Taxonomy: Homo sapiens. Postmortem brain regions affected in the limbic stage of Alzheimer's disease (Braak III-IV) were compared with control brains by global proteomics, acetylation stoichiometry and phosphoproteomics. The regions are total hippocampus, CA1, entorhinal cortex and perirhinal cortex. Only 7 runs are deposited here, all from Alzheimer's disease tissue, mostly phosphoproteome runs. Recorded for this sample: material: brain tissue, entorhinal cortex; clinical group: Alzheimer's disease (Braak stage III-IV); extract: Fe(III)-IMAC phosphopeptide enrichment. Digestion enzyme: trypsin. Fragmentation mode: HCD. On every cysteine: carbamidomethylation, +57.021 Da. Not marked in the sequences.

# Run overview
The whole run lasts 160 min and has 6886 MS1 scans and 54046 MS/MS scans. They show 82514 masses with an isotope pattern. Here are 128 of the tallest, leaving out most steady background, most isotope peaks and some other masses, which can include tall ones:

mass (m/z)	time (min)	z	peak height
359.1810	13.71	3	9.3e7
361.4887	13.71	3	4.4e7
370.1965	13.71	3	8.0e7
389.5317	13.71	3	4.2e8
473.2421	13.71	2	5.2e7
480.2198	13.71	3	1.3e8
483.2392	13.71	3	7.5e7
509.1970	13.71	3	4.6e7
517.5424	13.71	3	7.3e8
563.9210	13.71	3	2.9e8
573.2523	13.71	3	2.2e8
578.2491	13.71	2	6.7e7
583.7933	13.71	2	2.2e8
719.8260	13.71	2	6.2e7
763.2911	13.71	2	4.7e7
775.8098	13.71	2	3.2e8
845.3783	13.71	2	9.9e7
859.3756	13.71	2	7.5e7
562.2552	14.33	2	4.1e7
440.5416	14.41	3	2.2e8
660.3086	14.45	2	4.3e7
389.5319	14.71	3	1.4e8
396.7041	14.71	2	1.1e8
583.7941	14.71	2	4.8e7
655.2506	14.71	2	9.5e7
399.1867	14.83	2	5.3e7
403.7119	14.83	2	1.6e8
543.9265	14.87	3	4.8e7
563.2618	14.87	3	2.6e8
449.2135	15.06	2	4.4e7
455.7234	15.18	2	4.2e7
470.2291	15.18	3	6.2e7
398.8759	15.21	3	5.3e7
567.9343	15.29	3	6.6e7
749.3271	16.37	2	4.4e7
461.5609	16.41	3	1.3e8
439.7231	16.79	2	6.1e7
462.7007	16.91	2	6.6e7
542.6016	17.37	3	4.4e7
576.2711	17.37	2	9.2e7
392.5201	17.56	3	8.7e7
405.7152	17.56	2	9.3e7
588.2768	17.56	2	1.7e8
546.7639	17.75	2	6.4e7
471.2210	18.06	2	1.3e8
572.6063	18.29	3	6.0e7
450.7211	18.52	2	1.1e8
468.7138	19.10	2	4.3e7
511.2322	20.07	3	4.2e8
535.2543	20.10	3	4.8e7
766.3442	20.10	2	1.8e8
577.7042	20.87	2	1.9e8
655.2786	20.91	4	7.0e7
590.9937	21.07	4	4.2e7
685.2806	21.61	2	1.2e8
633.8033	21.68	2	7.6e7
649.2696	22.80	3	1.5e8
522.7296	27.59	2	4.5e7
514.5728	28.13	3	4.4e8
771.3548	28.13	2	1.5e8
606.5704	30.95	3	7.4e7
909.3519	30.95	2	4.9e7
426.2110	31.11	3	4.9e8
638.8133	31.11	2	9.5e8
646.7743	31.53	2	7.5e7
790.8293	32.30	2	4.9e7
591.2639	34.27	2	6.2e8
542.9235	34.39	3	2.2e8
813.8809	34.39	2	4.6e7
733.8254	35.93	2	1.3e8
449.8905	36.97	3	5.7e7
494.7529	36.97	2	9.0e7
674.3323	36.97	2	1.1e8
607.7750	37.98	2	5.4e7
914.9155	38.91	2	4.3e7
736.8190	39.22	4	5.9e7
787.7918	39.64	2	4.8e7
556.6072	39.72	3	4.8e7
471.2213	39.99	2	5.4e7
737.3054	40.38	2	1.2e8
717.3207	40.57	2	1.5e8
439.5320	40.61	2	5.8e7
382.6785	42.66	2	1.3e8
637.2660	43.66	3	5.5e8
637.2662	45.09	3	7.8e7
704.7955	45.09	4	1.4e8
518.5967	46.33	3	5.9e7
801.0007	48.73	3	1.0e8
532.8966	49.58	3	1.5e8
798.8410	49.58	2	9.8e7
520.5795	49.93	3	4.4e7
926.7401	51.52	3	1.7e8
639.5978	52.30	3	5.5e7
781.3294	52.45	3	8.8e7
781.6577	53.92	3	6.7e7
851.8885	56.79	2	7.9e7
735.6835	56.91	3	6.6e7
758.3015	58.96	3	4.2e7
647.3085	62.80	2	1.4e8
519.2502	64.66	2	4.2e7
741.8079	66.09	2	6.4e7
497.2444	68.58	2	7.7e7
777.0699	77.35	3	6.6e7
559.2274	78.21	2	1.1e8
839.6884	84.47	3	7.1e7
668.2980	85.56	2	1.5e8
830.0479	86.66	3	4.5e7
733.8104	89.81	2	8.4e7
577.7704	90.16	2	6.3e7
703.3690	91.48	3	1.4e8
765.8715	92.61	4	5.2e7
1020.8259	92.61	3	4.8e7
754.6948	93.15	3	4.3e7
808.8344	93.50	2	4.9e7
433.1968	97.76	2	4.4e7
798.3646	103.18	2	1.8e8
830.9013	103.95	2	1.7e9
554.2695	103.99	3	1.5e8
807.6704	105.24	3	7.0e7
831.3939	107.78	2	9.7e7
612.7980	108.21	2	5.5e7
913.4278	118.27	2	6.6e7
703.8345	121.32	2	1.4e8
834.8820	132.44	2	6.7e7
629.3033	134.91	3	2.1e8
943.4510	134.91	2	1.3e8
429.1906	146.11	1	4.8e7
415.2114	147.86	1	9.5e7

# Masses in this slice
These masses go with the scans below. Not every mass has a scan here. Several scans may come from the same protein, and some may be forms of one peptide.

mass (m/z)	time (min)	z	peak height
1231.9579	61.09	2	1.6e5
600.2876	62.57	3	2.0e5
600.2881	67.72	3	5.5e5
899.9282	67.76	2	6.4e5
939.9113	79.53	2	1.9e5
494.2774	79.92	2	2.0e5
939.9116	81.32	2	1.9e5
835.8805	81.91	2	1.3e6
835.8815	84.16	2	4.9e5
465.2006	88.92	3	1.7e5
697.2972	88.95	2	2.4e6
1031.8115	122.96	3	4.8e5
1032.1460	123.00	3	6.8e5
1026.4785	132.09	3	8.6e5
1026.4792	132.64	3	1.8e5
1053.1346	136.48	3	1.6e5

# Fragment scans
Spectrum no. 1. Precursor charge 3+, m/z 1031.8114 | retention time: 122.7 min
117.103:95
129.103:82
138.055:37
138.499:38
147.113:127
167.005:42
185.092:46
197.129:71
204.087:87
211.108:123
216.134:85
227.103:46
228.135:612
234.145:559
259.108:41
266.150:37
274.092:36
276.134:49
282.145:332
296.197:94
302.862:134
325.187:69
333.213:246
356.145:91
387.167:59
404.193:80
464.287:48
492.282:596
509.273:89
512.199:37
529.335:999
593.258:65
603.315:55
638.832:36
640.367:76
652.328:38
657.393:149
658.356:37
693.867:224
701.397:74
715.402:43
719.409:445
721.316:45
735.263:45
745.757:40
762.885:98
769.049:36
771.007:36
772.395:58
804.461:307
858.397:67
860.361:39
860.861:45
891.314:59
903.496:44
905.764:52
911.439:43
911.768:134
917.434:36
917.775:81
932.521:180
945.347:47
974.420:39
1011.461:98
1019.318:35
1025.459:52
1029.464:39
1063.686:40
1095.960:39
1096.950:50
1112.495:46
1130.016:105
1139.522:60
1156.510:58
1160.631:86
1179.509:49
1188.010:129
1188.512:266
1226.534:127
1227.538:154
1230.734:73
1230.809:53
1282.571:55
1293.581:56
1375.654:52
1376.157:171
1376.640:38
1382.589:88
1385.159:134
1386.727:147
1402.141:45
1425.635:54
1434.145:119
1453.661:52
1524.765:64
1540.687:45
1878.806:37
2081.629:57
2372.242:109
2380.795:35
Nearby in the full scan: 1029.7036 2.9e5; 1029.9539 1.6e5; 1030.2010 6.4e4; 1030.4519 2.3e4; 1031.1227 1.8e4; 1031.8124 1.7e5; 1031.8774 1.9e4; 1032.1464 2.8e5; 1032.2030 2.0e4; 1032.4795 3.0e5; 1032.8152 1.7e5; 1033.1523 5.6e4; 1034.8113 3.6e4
Call: VQPPSPLPSSM(ox)DSNSS(ph)PEEVQFQPVVSK
ID confidence: 0.85
Competing matches: VQPPSPLPSSM(ox)DSNS(ph)SPEEVQFQPVVSK, 0.10
Too few site-determining ions to place the modification firmly.
Source protein: Ankyrin-2 (ANK2, Q01484)
Marked peaks, assuming the first: y5 at 529.335; b2 at 228.135; internal-PPSPL at 492.282; y2 at 234.145; b7 at 719.409; internal-PPS at 282.145; y7 at 804.461; y21²⁺ M+1 at 1188.512; y3 at 333.213; y12²⁺ at 693.867; y8 at 932.521; y6 at 657.393; y12 at 1386.727; y21²⁺ at 1188.010; y1 at 147.113; b2-NH3 at 211.108; internal-PVV at 296.197; internal-PEE at 356.145; b5 at 509.273; y10 at 1160.631; y2-H2O at 216.134; y1-H2O at 129.103; internal-QFQ at 404.193; y6-NH3 at 640.367; b7-H2O at 701.397; internal-PV at 197.129; b3 at 325.187; b14 at 1453.661; internal-QF at 276.134; internal-PS at 185.092; internal-PE at 227.103; b15 at 1540.687; b9 at 903.496; y19²⁺ at 1095.960

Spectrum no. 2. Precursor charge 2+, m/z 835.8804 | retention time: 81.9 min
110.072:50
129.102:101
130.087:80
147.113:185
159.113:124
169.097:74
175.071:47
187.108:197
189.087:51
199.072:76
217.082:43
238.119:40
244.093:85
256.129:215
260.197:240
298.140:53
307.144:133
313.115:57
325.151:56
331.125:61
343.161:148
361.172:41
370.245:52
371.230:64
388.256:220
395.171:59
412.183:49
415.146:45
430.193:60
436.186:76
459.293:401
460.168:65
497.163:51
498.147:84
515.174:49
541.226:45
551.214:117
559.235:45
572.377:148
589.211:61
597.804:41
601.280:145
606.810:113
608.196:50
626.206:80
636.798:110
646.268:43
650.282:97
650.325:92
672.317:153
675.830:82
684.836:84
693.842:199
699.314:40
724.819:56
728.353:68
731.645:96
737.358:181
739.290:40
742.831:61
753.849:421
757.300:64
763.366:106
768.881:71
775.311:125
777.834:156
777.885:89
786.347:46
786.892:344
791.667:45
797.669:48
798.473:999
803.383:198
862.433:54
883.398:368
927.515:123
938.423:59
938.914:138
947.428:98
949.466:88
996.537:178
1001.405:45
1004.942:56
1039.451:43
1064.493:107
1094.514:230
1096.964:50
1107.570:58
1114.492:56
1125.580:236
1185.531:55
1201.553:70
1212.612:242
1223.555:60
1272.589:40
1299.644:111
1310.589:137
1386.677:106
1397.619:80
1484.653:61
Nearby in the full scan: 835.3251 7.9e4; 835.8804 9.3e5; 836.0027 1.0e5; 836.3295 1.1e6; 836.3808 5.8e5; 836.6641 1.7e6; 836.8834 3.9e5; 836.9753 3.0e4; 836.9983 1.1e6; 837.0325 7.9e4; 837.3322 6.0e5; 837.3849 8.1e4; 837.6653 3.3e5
Call: VSSSSES(ph)EPELAQLK
ID confidence: 0.99
Competing matches: nothing close
Source protein: Ankyrin-2 (ANK2, Q01484)
Marked peaks: y7 at 798.473; y4 at 459.293; precursor-H3PO4²⁺ at 786.892; y11-H3PO4 at 1212.612; y2 at 260.197; y10-H3PO4 at 1125.580; y9 at 1094.514; y3 at 388.256; b3-H2O at 256.129; y13-H3PO4²⁺ at 693.842; b2 at 187.108; y1 at 147.113; y14-H3PO4²⁺ at 737.358; y9-H3PO4 at 996.537; y14-NH3²⁺ at 777.834; b4-H2O at 343.161; y5 at 572.377; y11 at 1310.589; b8-H3PO4 at 775.311; a2 at 159.113; y8 at 927.515; y11-H3PO4²⁺ at 606.810; y12-H3PO4 at 1299.644; y13-H3PO4 at 1386.677; y1-H2O at 129.102; y12-H3PO4²⁺ at 650.325; y1-NH3 at 130.087; y12 at 1397.619; internal-SE-H2O at 199.072; b2-H2O at 169.097; y3-NH3 at 371.230; y13 at 1484.653; y13²⁺ at 742.831; b5-H2O at 430.193; y10 at 1223.555; b11-H3PO4 at 1114.492; b12-H3PO4 at 1185.531; y3-H2O at 370.245; internal-SE-CO at 189.087; internal-SS at 175.071; y14²⁺ at 786.347; b6-H2O at 559.235; b10-H3PO4 at 1001.405; b7-H3PO4 at 646.268; internal-SE at 217.082; b4 at 361.172; y12²⁺ at 699.314

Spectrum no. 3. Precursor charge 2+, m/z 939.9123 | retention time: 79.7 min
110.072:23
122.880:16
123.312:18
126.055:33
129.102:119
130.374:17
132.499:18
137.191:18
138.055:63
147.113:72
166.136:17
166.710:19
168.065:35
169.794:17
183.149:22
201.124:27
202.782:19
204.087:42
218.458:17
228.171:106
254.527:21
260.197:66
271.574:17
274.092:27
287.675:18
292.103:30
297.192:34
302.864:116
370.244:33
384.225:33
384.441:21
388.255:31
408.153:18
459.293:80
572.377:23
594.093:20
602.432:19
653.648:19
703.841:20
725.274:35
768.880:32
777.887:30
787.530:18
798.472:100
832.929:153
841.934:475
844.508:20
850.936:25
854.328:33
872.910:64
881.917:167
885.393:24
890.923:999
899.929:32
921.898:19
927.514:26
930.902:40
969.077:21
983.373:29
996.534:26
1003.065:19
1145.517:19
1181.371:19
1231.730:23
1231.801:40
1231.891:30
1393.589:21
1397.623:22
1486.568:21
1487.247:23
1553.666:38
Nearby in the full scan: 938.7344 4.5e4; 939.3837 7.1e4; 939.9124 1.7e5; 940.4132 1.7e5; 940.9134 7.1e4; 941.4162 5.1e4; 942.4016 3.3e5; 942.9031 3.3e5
Call: KVS(ph)SSSES(ph)EPELAQLK
ID confidence: 0.50
Competing matches: KVSS(ph)SSES(ph)EPELAQLK, 0.30; KVSSSS(ph)ES(ph)EPELAQLK, 0.05; KVSSS(ph)SES(ph)EPELAQLK, 0.05
Too few site-determining ions to place the modification firmly.
Source protein: Ankyrin-2 (ANK2, Q01484)
Marked peaks, assuming the first: precursor-H3PO4²⁺ at 890.923; y1-H2O at 129.102; b2 at 228.171; y7 at 798.472; y4 at 459.293; y1 at 147.113; y2 at 260.197; precursor-H2O²⁺ at 930.902; y14-H3PO4 at 1553.666; b3-H3PO4 at 297.192; y3-H2O at 370.244; b4-H3PO4 at 384.225; b8-H3PO4 at 854.328; y3 at 388.255; b9-H3PO4 at 983.373; y8 at 927.514; y9-H3PO4 at 996.534; y5 at 572.377; y12 at 1397.623; b13-H3PO4 at 1393.589

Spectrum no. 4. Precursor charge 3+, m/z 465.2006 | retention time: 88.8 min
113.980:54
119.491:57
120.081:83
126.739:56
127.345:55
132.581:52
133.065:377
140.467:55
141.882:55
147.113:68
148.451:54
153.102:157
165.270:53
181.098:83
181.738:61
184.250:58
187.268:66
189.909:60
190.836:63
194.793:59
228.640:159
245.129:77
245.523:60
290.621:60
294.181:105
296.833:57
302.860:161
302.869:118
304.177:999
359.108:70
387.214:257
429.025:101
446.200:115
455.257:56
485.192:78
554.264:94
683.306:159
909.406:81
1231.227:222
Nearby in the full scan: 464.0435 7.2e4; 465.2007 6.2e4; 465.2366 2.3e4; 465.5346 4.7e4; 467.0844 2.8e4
Call: RFT(ph)PEEEMFK
ID confidence: 0.99
Competing matches: nothing close
Source protein: Ankyrin-2 (ANK2, Q01484)
Marked peaks: b2 at 304.177; b3-H3PO4 at 387.214; y5 at 683.306; y7-H2O²⁺ at 446.200; y2 at 294.181; y4 at 554.264; imm. F at 120.081; y7 at 909.406; b3 at 485.192; y1 at 147.113

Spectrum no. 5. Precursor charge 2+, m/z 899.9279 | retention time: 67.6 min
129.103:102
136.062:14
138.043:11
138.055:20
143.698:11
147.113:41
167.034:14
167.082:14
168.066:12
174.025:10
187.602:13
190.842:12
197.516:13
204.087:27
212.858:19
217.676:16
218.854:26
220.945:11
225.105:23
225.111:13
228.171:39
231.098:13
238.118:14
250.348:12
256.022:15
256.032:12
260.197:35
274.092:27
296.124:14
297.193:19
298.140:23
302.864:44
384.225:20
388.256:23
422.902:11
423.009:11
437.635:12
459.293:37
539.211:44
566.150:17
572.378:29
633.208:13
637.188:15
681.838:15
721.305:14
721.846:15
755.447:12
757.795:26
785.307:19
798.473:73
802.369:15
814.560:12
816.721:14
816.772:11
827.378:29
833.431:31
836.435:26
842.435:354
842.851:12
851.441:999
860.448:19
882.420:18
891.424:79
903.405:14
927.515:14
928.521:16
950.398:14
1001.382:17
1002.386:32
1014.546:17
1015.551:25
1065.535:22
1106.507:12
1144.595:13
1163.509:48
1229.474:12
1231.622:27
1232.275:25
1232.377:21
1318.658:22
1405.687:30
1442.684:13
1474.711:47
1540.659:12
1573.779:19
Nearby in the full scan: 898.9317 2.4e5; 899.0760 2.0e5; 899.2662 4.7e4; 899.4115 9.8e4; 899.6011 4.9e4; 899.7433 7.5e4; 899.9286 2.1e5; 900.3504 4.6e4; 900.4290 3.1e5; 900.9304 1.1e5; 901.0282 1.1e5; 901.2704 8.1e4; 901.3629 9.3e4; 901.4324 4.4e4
Call: KVS(ph)SSSESEPELAQLK
ID confidence: 0.30
Competing matches: KVSS(ph)SSESEPELAQLK, 0.25; KVSSS(ph)SESEPELAQLK, 0.25; KVSSSS(ph)ESEPELAQLK, 0.20
Too few site-determining ions to place the modification firmly.
Source protein: Ankyrin-2 (ANK2, Q01484)
Marked peaks, assuming the first: y1-H2O at 129.103; y7 at 798.473; y1 at 147.113; b2 at 228.171; y4 at 459.293; y2 at 260.197; y5 at 572.378; y3 at 388.256; b4-H3PO4 at 384.225; b3-H3PO4 at 297.193; b7 at 785.307; b9 at 1001.382; y9 at 1014.546; y8 M+1 at 928.521; y8 at 927.515; b9-H3PO4 at 903.405

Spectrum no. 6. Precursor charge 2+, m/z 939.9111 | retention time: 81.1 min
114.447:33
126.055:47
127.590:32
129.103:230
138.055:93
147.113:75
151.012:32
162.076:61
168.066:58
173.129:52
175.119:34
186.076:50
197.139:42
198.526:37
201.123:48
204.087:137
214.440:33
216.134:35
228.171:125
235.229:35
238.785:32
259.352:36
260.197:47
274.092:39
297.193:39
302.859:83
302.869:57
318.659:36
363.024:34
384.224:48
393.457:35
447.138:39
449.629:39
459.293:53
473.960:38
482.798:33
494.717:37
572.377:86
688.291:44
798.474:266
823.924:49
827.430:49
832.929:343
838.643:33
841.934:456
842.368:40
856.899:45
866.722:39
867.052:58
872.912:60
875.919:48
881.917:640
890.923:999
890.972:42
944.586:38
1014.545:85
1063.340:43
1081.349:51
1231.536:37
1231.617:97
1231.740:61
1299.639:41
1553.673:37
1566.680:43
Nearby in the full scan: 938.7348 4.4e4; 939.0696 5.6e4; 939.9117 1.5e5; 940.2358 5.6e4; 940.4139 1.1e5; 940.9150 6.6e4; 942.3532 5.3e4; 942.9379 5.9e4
Call: KVSS(ph)SS(ph)ESEPELAQLK
ID confidence: 0.30
Competing matches: KVSS(ph)S(ph)SESEPELAQLK, 0.25; KVS(ph)SSS(ph)ESEPELAQLK, 0.25; KVS(ph)SS(ph)SESEPELAQLK, 0.15
Too few site-determining ions to place the modification firmly.
Source protein: Ankyrin-2 (ANK2, Q01484)
Marked peaks, assuming the first: precursor-H3PO4²⁺ at 890.923; y7 at 798.474; y1-H2O at 129.103; b2 at 228.171; y5 at 572.377; y9 at 1014.545; y1 at 147.113; y4 at 459.293; b9 at 1081.349; b4-H3PO4 at 384.224; y2 at 260.197; b9-H2O at 1063.340; y12-H3PO4 at 1299.639; b3-H2O at 297.193; y14-H3PO4 at 1553.673

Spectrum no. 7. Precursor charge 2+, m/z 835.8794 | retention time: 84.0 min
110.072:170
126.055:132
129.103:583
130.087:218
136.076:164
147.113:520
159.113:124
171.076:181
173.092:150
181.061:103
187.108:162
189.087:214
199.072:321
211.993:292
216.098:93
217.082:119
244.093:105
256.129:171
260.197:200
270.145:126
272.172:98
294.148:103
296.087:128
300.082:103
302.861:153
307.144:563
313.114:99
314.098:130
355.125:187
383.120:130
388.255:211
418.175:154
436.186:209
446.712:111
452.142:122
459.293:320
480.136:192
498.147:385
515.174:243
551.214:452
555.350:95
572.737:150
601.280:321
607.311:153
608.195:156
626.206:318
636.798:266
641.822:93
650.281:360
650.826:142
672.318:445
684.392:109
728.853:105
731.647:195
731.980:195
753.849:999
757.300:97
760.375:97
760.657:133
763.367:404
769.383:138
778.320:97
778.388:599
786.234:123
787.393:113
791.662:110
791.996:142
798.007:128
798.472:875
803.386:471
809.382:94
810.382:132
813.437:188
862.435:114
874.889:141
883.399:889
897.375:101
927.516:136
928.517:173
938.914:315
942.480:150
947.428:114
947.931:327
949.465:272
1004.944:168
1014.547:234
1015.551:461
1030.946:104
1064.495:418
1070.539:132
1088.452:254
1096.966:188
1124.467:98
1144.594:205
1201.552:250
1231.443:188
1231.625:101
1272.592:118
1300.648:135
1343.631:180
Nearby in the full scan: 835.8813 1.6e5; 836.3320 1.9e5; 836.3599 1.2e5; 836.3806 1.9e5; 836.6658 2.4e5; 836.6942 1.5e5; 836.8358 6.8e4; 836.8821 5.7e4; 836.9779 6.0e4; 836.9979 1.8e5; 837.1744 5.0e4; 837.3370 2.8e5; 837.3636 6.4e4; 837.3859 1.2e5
Call: VSSSS(ph)ESEPELAQLK
ID confidence: 0.40
Competing matches: VSS(ph)SSESEPELAQLK, 0.30; VSSS(ph)SESEPELAQLK, 0.30
Too few site-determining ions to place the modification firmly.
Source protein: Ankyrin-2 (ANK2, Q01484)
Marked peaks, assuming the first: y7 at 798.472; y1-H2O at 129.103; y1 at 147.113; y4 at 459.293; y9 at 1014.547; y1-NH3 at 130.087; y3 at 388.255; y2 at 260.197; b3-H2O at 256.129; b2 at 187.108; y8 at 927.516; a2 at 159.113; y6-NH3 at 684.392; y5-NH3 at 555.350

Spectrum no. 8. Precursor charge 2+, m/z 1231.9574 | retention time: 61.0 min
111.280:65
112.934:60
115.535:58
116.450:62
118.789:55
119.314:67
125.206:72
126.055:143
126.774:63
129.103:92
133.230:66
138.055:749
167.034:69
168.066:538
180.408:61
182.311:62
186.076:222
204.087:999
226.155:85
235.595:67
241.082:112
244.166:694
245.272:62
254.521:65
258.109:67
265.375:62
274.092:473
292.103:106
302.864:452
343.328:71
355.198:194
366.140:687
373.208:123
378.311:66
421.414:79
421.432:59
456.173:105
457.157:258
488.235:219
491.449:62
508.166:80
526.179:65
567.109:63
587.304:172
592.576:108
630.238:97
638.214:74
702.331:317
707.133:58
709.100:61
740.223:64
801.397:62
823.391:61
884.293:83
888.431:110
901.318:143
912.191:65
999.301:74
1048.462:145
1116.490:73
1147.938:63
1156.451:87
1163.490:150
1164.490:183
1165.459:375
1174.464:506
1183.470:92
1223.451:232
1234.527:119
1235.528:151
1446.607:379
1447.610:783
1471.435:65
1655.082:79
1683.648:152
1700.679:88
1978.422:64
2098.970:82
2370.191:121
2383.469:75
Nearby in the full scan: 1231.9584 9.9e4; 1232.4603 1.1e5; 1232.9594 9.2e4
Call: QEESS(ph)SSSDPDADCSVDVDEPK
ID confidence: 0.30
Competing matches: QEESSSS(ph)SDPDADCSVDVDEPK, 0.30; QEESSS(ph)SSDPDADCSVDVDEPK, 0.20; QEESSSSS(ph)DPDADCSVDVDEPK, 0.20
Too few site-determining ions to place the modification firmly.
Source protein: Ankyrin-2 (ANK2, Q01484)
Marked peaks, assuming the first: y2 at 244.166; y13 at 1446.607; y6 at 702.331; b4-NH3 at 457.157; precursor-NH3²⁺ at 1223.451; y4 at 488.235; y3-H2O at 355.198; y10 M+1 at 1164.490; y5 at 587.304; y11 M+1 at 1235.528; y10 at 1163.490; y9 at 1048.462; y3 at 373.208; y11 at 1234.527; b2-NH3 at 241.082; y8 at 888.431; b4-H2O at 456.173; b6-H3PO4 at 630.238; y1-H2O at 129.103; y2-H2O at 226.155; b9-H2O at 999.301; b2 at 258.109; y7 at 801.397

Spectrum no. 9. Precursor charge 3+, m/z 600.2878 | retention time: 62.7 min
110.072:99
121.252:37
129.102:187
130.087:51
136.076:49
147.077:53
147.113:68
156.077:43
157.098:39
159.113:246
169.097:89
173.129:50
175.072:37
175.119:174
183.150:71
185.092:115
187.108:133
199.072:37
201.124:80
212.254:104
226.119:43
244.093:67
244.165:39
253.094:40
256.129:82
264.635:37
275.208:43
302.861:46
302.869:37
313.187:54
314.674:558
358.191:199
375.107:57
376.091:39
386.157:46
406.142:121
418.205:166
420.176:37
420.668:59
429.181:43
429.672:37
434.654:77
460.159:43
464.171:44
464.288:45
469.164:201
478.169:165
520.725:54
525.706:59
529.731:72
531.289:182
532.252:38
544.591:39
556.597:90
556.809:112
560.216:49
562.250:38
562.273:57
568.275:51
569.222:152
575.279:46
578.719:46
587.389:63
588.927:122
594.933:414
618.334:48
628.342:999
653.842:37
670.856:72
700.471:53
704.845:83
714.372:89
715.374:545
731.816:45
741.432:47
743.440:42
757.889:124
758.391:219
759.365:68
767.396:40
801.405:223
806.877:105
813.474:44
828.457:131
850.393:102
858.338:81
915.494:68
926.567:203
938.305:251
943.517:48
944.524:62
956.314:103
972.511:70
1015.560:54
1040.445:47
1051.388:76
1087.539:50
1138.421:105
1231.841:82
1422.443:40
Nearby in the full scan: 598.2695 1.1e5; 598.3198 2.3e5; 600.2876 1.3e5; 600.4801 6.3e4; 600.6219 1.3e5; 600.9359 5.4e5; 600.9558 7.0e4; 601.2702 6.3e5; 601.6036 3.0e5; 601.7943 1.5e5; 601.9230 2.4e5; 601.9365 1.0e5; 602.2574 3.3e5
Compared with scan 2, this peptide measures about 128.10 Da heavier. Shared peaks include that scan's b2 and y1. Moved by the same mass, divided by the ion's charge: scan 2's y4 to 587.389 (y5 here), y5 to 700.471 (y6 here), y7 to 926.567 (y8 here), y13²⁺ to 806.877 (y14²⁺ here), y14²⁺ to 850.393 (y15²⁺ here).
Call: VSSSSES(ph)EPELAQLKK
ID confidence: 0.50
Competing matches: VSSSS(ph)ESEPELAQLKK, 0.45
Too few site-determining ions to place the modification firmly.
Source protein: Ankyrin-2 (ANK2, Q01484)
Marked peaks, assuming the first: a2 at 159.113; y15-H3PO4²⁺ at 801.405; y14-H3PO4²⁺ M+1 at 758.391; y8 at 926.567; y1-H2O at 129.102; b2 at 187.108; y14-H3PO4²⁺ at 757.889; y14²⁺ at 806.877; y15²⁺ at 850.393; b2-H2O at 169.097; y13-H3PO4²⁺ at 714.372; b3-H2O at 256.129; y12-H3PO4²⁺ at 670.856; y1 at 147.113; y5 at 587.389; y6 at 700.471; y1-NH3 at 130.087; y2 at 275.208

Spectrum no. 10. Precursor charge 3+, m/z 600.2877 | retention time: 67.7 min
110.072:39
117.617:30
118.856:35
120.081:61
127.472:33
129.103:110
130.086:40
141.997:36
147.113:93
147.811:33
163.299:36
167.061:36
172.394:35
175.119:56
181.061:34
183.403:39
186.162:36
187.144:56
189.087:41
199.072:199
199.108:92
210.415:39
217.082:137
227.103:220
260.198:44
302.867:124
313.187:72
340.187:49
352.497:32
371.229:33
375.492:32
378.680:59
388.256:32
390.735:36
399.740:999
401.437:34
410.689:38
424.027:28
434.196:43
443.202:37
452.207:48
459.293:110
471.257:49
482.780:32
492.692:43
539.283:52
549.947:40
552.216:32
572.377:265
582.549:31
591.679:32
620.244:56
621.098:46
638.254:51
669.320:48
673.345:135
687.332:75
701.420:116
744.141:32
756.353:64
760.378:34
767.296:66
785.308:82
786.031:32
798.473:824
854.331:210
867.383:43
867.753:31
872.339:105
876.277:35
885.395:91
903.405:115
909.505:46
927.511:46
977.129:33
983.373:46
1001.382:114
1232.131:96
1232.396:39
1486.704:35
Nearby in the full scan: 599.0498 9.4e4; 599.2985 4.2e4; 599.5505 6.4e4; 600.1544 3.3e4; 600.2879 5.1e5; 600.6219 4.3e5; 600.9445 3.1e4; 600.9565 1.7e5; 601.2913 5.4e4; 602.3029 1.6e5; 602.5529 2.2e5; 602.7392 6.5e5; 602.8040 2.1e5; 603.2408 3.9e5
Call: KVSS(ph)SSESEPELAQLK
ID confidence: 0.35
Competing matches: KVS(ph)SSSESEPELAQLK, 0.35; KVSSS(ph)SESEPELAQLK, 0.20
Too few site-determining ions to place the modification firmly.
Source protein: Ankyrin-2 (ANK2, Q01484)
Marked peaks, assuming the first: y7²⁺ at 399.740; y7 at 798.473; y5 at 572.377; internal-EP at 227.103; b8-H2O at 854.331; internal-SE-H2O at 199.072; internal-SE at 217.082; y6 at 701.420; b9-H3PO4 at 903.405; b9 at 1001.382; y4 at 459.293; y1-H2O at 129.103; b8 at 872.339; y1 at 147.113; internal-EP-CO at 199.108; b7 at 785.308; b7-H3PO4 at 687.332; internal-LAQ at 313.187; b7-H2O at 767.296; internal-PELAQ at 539.283; b6-H2O at 638.254; b5-H3PO4 at 471.257; internal-PEL at 340.187; b9-H3PO4²⁺ at 452.207; y8 at 927.511; b9-H2O at 983.373; y8-H2O at 909.505; y2 at 260.198; internal-SE-CO at 189.087; y1-NH3 at 130.086; y7-H2O²⁺ at 390.735; y3-NH3 at 371.229; y3 at 388.256

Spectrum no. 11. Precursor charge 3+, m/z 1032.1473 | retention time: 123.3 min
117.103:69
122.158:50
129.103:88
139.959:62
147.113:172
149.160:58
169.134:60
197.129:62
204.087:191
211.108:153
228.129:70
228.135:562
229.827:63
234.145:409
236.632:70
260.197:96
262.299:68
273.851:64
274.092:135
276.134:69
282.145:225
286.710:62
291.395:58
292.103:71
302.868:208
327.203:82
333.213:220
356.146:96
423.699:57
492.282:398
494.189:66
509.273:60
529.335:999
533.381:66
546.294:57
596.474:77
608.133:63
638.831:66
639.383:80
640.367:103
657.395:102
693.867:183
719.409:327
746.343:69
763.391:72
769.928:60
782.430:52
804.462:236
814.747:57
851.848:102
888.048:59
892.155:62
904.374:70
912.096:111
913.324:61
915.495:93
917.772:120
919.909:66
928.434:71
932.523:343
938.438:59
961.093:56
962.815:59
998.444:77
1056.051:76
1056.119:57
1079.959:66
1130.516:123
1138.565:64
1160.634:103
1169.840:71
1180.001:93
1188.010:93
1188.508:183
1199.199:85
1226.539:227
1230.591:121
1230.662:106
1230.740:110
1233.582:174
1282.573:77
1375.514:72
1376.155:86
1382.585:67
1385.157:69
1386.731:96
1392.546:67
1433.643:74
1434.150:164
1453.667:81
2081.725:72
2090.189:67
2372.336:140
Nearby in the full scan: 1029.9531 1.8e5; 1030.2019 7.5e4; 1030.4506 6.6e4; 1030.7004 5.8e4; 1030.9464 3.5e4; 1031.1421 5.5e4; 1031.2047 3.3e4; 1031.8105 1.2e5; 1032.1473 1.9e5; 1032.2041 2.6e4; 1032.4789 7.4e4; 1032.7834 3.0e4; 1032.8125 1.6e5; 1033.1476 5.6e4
Call: VQPPSPLPSSM(ox)DSNSS(ph)PEEVQFQPVVSK selected as M+1
ID confidence: 0.55
Competing matches: VQPPSPLPSSM(ox)DSNS(ph)SPEEVQFQPVVSK selected as M+1, 0.15; VQPPSPLPSSM(ox)DS(ph)NSSPEEVQFQPVVSK selected as M+1, 0.05; VQPPSPLPSS(ph)M(ox)DSNSSPEEVQFQPVVSK selected as M+1, 0.05; another sequence or form, 0.20
Too few site-determining ions to place the modification firmly.
Source protein: Ankyrin-2 (ANK2, Q01484)
Marked peaks, assuming the first: y5 at 529.335; b2 at 228.135; y2 at 234.145; internal-PPSPL at 492.282; y8 at 932.523; b7 at 719.409; y7 at 804.462; internal-PPS at 282.145; y3 at 333.213; y21²⁺ M+1 at 1188.508; y12²⁺ at 693.867; y1 at 147.113; y26²⁺ M+1 at 1434.150; b2-NH3 at 211.108; y10 at 1160.634; y6-NH3 at 640.367; y6 at 657.395; y12 at 1386.731; internal-PEE at 356.146; y8-NH3 at 915.495; y21²⁺ at 1188.010; y1-H2O at 129.103; b14 at 1453.667; y6-H2O at 639.383; y26²⁺ at 1433.643; internal-QF at 276.134; internal-PV at 197.129; internal-PV-CO at 169.134; b5 at 509.273

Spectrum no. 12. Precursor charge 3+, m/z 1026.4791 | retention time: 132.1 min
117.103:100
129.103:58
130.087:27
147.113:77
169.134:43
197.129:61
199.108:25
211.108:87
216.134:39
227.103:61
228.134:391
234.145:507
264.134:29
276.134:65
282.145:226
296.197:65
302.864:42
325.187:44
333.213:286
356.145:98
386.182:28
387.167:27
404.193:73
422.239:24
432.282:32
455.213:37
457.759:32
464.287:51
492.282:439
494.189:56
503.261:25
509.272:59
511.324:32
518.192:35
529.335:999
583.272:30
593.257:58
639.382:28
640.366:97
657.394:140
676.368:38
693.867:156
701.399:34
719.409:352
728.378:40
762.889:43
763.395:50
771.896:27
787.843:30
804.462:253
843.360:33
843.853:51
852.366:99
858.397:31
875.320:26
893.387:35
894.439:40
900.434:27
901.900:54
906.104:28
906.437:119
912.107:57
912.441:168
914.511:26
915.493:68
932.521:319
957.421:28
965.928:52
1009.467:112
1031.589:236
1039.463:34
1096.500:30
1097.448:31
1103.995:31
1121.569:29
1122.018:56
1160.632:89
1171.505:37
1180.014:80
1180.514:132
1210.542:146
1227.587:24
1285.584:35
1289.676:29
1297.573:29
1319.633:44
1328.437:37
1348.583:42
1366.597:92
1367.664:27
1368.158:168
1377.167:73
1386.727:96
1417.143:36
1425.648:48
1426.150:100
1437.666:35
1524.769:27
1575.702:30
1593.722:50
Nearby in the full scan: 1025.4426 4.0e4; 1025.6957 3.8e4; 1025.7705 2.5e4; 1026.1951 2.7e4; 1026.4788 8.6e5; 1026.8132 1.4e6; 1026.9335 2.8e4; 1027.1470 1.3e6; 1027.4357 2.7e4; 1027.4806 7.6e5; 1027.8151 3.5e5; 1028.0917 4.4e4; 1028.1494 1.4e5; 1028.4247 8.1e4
Relative to scan 1, this peptide measures about 16.00 Da lighter. Shared peaks include that scan's y3, y5, y6, y7, y8, y10, y12 and y12²⁺. Shifted by that mass, divided by the ion's charge: scan 1's b14 to 1437.666, y21²⁺ to 1180.014.
Call: VQPPSPLPSSMDSNSS(ph)PEEVQFQPVVSK
ID confidence: 0.95
Competing matches: VQPPSPLPSSMDSNS(ph)SPEEVQFQPVVSK, 0.05
Too few site-determining ions to place the modification firmly.
Source protein: Ankyrin-2 (ANK2, Q01484)
Marked peaks, assuming the first: y5 at 529.335; y2 at 234.145; internal-PPSPL at 492.282; b2 at 228.134; b7 at 719.409; y8 at 932.521; y3 at 333.213; y7 at 804.462; y9 at 1031.589; internal-PPS at 282.145; y12²⁺ at 693.867; y6 at 657.394; y21²⁺ M+1 at 1180.514; y26²⁺ M+1 at 1426.150; internal-PEE at 356.145; y6-NH3 at 640.366; y12 at 1386.727; y10 at 1160.632; b2-NH3 at 211.108; y21²⁺ at 1180.014; y1 at 147.113; internal-QFQ at 404.193; y8-NH3 at 915.493; internal-QF at 276.134; internal-PVV at 296.197; internal-PE at 227.103; internal-PV at 197.129; b5 at 509.272; y1-H2O at 129.103; b16-H3PO4 at 1593.722; y26²⁺ at 1425.648; b3 at 325.187; internal-PV-CO at 169.134; y13-H3PO4²⁺ at 728.378; y2-H2O at 216.134; internal-PEEV at 455.213; y21-NH3²⁺ at 1171.505; y26-NH3²⁺ at 1417.143; b14 at 1437.666; internal-PSSMD at 518.192; b7-H2O at 701.399; y5-H2O at 511.324; y4 at 432.282; y8-H2O²⁺ at 457.759; internal-PEEVQ at 583.272; y11 at 1289.676; b11 at 1121.569; internal-PPS-H2O at 264.134; y6-H2O at 639.382; y1-NH3 at 130.087; y14-H3PO4²⁺ at 771.896; y8-H2O at 914.511; internal-PE-CO at 199.108; internal-VQFQ at 503.261; b4 at 422.239

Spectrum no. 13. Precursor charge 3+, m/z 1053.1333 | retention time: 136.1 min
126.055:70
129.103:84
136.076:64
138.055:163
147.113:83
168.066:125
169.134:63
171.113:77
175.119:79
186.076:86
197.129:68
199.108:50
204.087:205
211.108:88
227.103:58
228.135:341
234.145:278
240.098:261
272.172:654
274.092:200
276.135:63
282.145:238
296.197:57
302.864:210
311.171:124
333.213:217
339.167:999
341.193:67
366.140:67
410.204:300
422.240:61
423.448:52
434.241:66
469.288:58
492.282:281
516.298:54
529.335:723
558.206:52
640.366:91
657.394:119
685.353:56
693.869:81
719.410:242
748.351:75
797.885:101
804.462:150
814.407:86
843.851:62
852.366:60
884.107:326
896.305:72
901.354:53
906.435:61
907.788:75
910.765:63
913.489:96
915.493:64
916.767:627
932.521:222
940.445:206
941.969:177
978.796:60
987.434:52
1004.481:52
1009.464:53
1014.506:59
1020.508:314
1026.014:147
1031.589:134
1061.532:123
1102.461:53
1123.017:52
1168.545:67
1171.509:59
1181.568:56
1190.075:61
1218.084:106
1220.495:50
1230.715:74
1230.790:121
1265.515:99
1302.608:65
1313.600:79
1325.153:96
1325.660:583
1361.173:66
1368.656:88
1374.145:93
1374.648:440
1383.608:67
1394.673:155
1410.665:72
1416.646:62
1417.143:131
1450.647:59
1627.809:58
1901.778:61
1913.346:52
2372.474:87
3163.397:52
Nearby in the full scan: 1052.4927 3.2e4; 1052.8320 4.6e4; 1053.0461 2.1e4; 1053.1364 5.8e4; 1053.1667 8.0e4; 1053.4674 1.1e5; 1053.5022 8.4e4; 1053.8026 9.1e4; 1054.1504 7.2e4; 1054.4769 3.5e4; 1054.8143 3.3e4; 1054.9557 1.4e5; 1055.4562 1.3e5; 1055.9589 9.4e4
Call: VQPPSPLPSSMDSNS(ph)S(ph)PEEVQFQPVVSK
ID confidence: 0.20
Competing matches: VQPPSPLPSSMDS(ph)NSS(ph)PEEVQFQPVVSK, 0.15; VQPPSPLPS(ph)SMDSNSS(ph)PEEVQFQPVVSK, 0.15; VQPPSPLPSS(ph)MDSNSS(ph)PEEVQFQPVVSK, 0.10; another sequence or form, 0.40
Too few site-determining ions to place the modification firmly.
Source protein: Ankyrin-2 (ANK2, Q01484), if the peptide is right
Marked peaks, assuming the first: y5 at 529.335; b2 at 228.135; internal-QPPS at 410.204; internal-PPSPL at 492.282; y2 at 234.145; b7 at 719.410; internal-PPS at 282.145; y8 at 932.521; y3 at 333.213; y7 at 804.462; y9 at 1031.589; y26-H3PO4²⁺ M+1 at 1417.143; y6 at 657.394; y6-NH3 at 640.366; b2-NH3 at 211.108; y1-H2O at 129.103; y1 at 147.113; y12²⁺ at 693.869; y8-NH3 at 915.493; y26-H3PO4²⁺ at 1416.646; b4 at 422.240; internal-PVV at 296.197; y12-NH3²⁺ at 685.353; y9²⁺ at 516.298

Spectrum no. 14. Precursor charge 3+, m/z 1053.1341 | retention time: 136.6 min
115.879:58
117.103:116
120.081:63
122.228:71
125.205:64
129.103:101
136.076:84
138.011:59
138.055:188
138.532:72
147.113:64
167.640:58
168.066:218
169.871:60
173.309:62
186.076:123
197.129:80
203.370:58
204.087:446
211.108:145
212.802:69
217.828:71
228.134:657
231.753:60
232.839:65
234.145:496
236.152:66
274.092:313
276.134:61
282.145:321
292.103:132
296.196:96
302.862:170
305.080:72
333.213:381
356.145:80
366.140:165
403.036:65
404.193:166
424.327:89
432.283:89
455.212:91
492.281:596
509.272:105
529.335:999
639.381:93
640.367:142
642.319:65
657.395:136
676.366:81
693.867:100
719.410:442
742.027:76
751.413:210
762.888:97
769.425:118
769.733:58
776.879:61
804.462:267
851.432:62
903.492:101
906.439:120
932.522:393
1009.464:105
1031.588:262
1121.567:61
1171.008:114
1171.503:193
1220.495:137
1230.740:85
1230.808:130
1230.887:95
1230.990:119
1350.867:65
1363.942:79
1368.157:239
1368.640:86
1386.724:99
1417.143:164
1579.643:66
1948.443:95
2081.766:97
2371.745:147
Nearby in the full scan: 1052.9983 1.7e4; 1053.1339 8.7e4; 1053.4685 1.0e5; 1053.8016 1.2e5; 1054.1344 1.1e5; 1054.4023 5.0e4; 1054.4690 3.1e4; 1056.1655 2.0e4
Relative to scan 12, this peptide measures about 79.97 Da heavier. The peaks in common include scan 12's y4, y5, y6, y7, y8, y9, y12 and y12²⁺.
Call: VQPPSPLPSSMDSNS(ph)S(ph)PEEVQFQPVVSK
ID confidence: 0.50
Competing matches: VQPPSPLPSSMDS(ph)NSS(ph)PEEVQFQPVVSK, 0.30; VQPPSPLPSSMDS(ph)NS(ph)SPEEVQFQPVVSK, 0.10
Too few site-determining ions to place the modification firmly.
Source protein: Ankyrin-2 (ANK2, Q01484)
Marked peaks, assuming the first: y5 at 529.335; b2 at 228.134; internal-PPSPL at 492.281; y2 at 234.145; b7 at 719.410; y8 at 932.522; y3 at 333.213; internal-PPS at 282.145; y7 at 804.462; y9 at 1031.588; y21-H3PO4²⁺ M+1 at 1171.503; internal-QFQ at 404.193; b2-NH3 at 211.108; y6-NH3 at 640.367; y6 at 657.395; y21-H3PO4²⁺ at 1171.008; b5 at 509.272; y1-H2O at 129.103; b9 at 903.492; y12²⁺ at 693.867; y12 at 1386.724; internal-PVV at 296.196; y6-H2O at 639.381; internal-PEEV at 455.212; y4 at 432.283; internal-PEE at 356.145; internal-PV at 197.129; y1 at 147.113; imm. F at 120.081; internal-QF at 276.134; b11 at 1121.567

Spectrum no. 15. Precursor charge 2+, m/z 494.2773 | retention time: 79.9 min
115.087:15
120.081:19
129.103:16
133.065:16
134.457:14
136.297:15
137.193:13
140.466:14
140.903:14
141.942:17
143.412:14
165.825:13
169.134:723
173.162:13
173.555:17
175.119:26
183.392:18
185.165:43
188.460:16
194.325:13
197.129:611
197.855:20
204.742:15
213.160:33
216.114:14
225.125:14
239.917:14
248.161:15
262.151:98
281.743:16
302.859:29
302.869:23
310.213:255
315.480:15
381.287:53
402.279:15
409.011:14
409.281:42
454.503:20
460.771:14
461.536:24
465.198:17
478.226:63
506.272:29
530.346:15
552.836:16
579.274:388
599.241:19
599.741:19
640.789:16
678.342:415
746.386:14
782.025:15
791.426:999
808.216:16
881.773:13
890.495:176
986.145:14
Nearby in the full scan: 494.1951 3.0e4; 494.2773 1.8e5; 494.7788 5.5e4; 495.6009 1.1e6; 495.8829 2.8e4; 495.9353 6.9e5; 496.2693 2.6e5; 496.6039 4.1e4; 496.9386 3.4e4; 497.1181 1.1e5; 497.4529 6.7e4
Call: PVLVTSESR
ID confidence: 0.99
Competing matches: nothing close
Source protein: Ankyrin-2 (ANK2, Q01484)
Marked peaks: y7 at 791.426; a2 at 169.134; b2 at 197.129; y6 at 678.342; y5 at 579.274; b3 at 310.213; y8 at 890.495; y2 at 262.151; y4 at 478.226; a4 at 381.287; internal-VL-CO at 185.165; b4 at 409.281; internal-VL at 213.160; y1 at 175.119

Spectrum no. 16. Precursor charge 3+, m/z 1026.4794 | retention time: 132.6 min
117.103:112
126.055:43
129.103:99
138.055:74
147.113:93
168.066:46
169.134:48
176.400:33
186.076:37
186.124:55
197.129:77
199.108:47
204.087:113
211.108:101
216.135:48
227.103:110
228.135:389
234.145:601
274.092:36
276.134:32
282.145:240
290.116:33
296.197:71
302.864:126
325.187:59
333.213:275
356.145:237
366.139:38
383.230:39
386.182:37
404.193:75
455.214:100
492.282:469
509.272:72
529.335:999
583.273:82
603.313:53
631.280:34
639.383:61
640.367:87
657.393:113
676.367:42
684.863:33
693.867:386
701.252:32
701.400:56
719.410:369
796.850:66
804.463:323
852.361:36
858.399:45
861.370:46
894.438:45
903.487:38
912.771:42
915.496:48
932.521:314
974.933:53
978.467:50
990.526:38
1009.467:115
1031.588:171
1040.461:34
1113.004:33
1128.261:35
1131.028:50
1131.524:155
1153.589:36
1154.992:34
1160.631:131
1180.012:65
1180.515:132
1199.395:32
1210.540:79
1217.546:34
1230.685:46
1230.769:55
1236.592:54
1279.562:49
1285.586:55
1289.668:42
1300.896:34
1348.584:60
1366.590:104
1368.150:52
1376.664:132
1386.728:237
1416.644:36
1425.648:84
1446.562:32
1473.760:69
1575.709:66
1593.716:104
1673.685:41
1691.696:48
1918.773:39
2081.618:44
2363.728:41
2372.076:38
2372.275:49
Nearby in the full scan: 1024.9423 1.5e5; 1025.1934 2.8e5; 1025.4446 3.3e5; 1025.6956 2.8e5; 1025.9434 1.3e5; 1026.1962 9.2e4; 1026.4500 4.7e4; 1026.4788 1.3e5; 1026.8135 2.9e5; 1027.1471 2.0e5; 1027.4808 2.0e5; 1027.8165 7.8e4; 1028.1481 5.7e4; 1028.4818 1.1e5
Same precursor as scan 12. A modification may sit on another residue here, which would move the fragments between the two sites. The peaks in common include that scan's y8, y9, y10, y11, y12, y12²⁺, y21²⁺ and y26²⁺.
Call: VQPPSPLPSSMDS(ph)NSSPEEVQFQPVVSK
ID confidence: 0.70
Competing matches: VQPPSPLPSSMDSNS(ph)SPEEVQFQPVVSK, 0.25
Too few site-determining ions to place the modification firmly.
Source protein: Ankyrin-2 (ANK2, Q01484)
Marked peaks, assuming the first: y5 at 529.335; y2 at 234.145; internal-PPSPL at 492.282; b2 at 228.135; y12²⁺ at 693.867; b7 at 719.410; y7 at 804.463; y8 at 932.521; y3 at 333.213; internal-PPS at 282.145; y12 at 1386.728; internal-PEE at 356.145; y9 at 1031.588; y26-H3PO4²⁺ at 1376.664; y21²⁺ M+1 at 1180.515; y10 at 1160.631; y6 at 657.393; internal-PE at 227.103; b16-H3PO4 at 1593.716; b2-NH3 at 211.108; internal-PEEV at 455.214; y1-H2O at 129.103; y1 at 147.113; y6-NH3 at 640.367; y26²⁺ at 1425.648; internal-PEEVQ at 583.273; internal-PV at 197.129; internal-QFQ at 404.193; b5 at 509.272; internal-PVV at 296.197; y13 at 1473.760; y21²⁺ at 1180.012; y6-H2O at 639.383; b3 at 325.187; b7-H2O at 701.400; b12 at 1236.592; y21-H3PO4²⁺ at 1131.028; y8-NH3 at 915.496; y2-H2O at 216.135; b16 at 1691.696; internal-PV-CO at 169.134; internal-PE-CO at 199.108; y11 at 1289.668; b16-H2O at 1673.685; internal-PVVS at 383.230; b10 at 990.526; b9 at 903.487; y26-H2O²⁺ at 1416.644; y12-H2O²⁺ at 684.863; internal-QF at 276.134

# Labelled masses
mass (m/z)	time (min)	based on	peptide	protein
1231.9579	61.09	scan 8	QEESS(ph)SSSDPDADCSVDVDEPK (site uncertain)	ANK2
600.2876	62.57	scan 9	VSSSSES(ph)EPELAQLKK (site uncertain)	ANK2
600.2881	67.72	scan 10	KVSS(ph)SSESEPELAQLK (site uncertain)	ANK2
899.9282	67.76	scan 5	KVS(ph)SSSESEPELAQLK (site uncertain)	ANK2
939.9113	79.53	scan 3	KVS(ph)SSSES(ph)EPELAQLK (site uncertain)	ANK2
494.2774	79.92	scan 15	PVLVTSESR	ANK2
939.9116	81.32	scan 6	KVSS(ph)SS(ph)ESEPELAQLK (site uncertain)	ANK2
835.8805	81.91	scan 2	VSSSSES(ph)EPELAQLK	ANK2
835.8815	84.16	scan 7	VSSSS(ph)ESEPELAQLK (site uncertain)	ANK2
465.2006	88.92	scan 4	RFT(ph)PEEEMFK	ANK2
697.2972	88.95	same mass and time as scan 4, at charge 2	RFT(ph)PEEEMFK	ANK2
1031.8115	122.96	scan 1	VQPPSPLPSSM(ox)DSNSS(ph)PEEVQFQPVVSK (site uncertain)	ANK2
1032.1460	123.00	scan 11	VQPPSPLPSSM(ox)DSNSS(ph)PEEVQFQPVVSK selected as M+1 (site uncertain)	ANK2
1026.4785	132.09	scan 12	VQPPSPLPSSMDSNSS(ph)PEEVQFQPVVSK (site uncertain)	ANK2
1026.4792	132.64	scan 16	VQPPSPLPSSMDS(ph)NSSPEEVQFQPVVSK (site uncertain)	ANK2
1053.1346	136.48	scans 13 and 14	VQPPSPLPSSMDSNS(ph)S(ph)PEEVQFQPVVSK (site uncertain)	ANK2

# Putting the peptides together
- Scans 1, 2, 3, 4, 5, 6, 7, 8, 9, 10, 11, 12, 14, 15 and 16: 7 peptides of Ankyrin-2 (ANK2, Q01484). These scans cover residues 2581-2590, 2617-2638, 2650-2675 and 2689-2716 of its 3957 residues. Scan 13 may belong here too.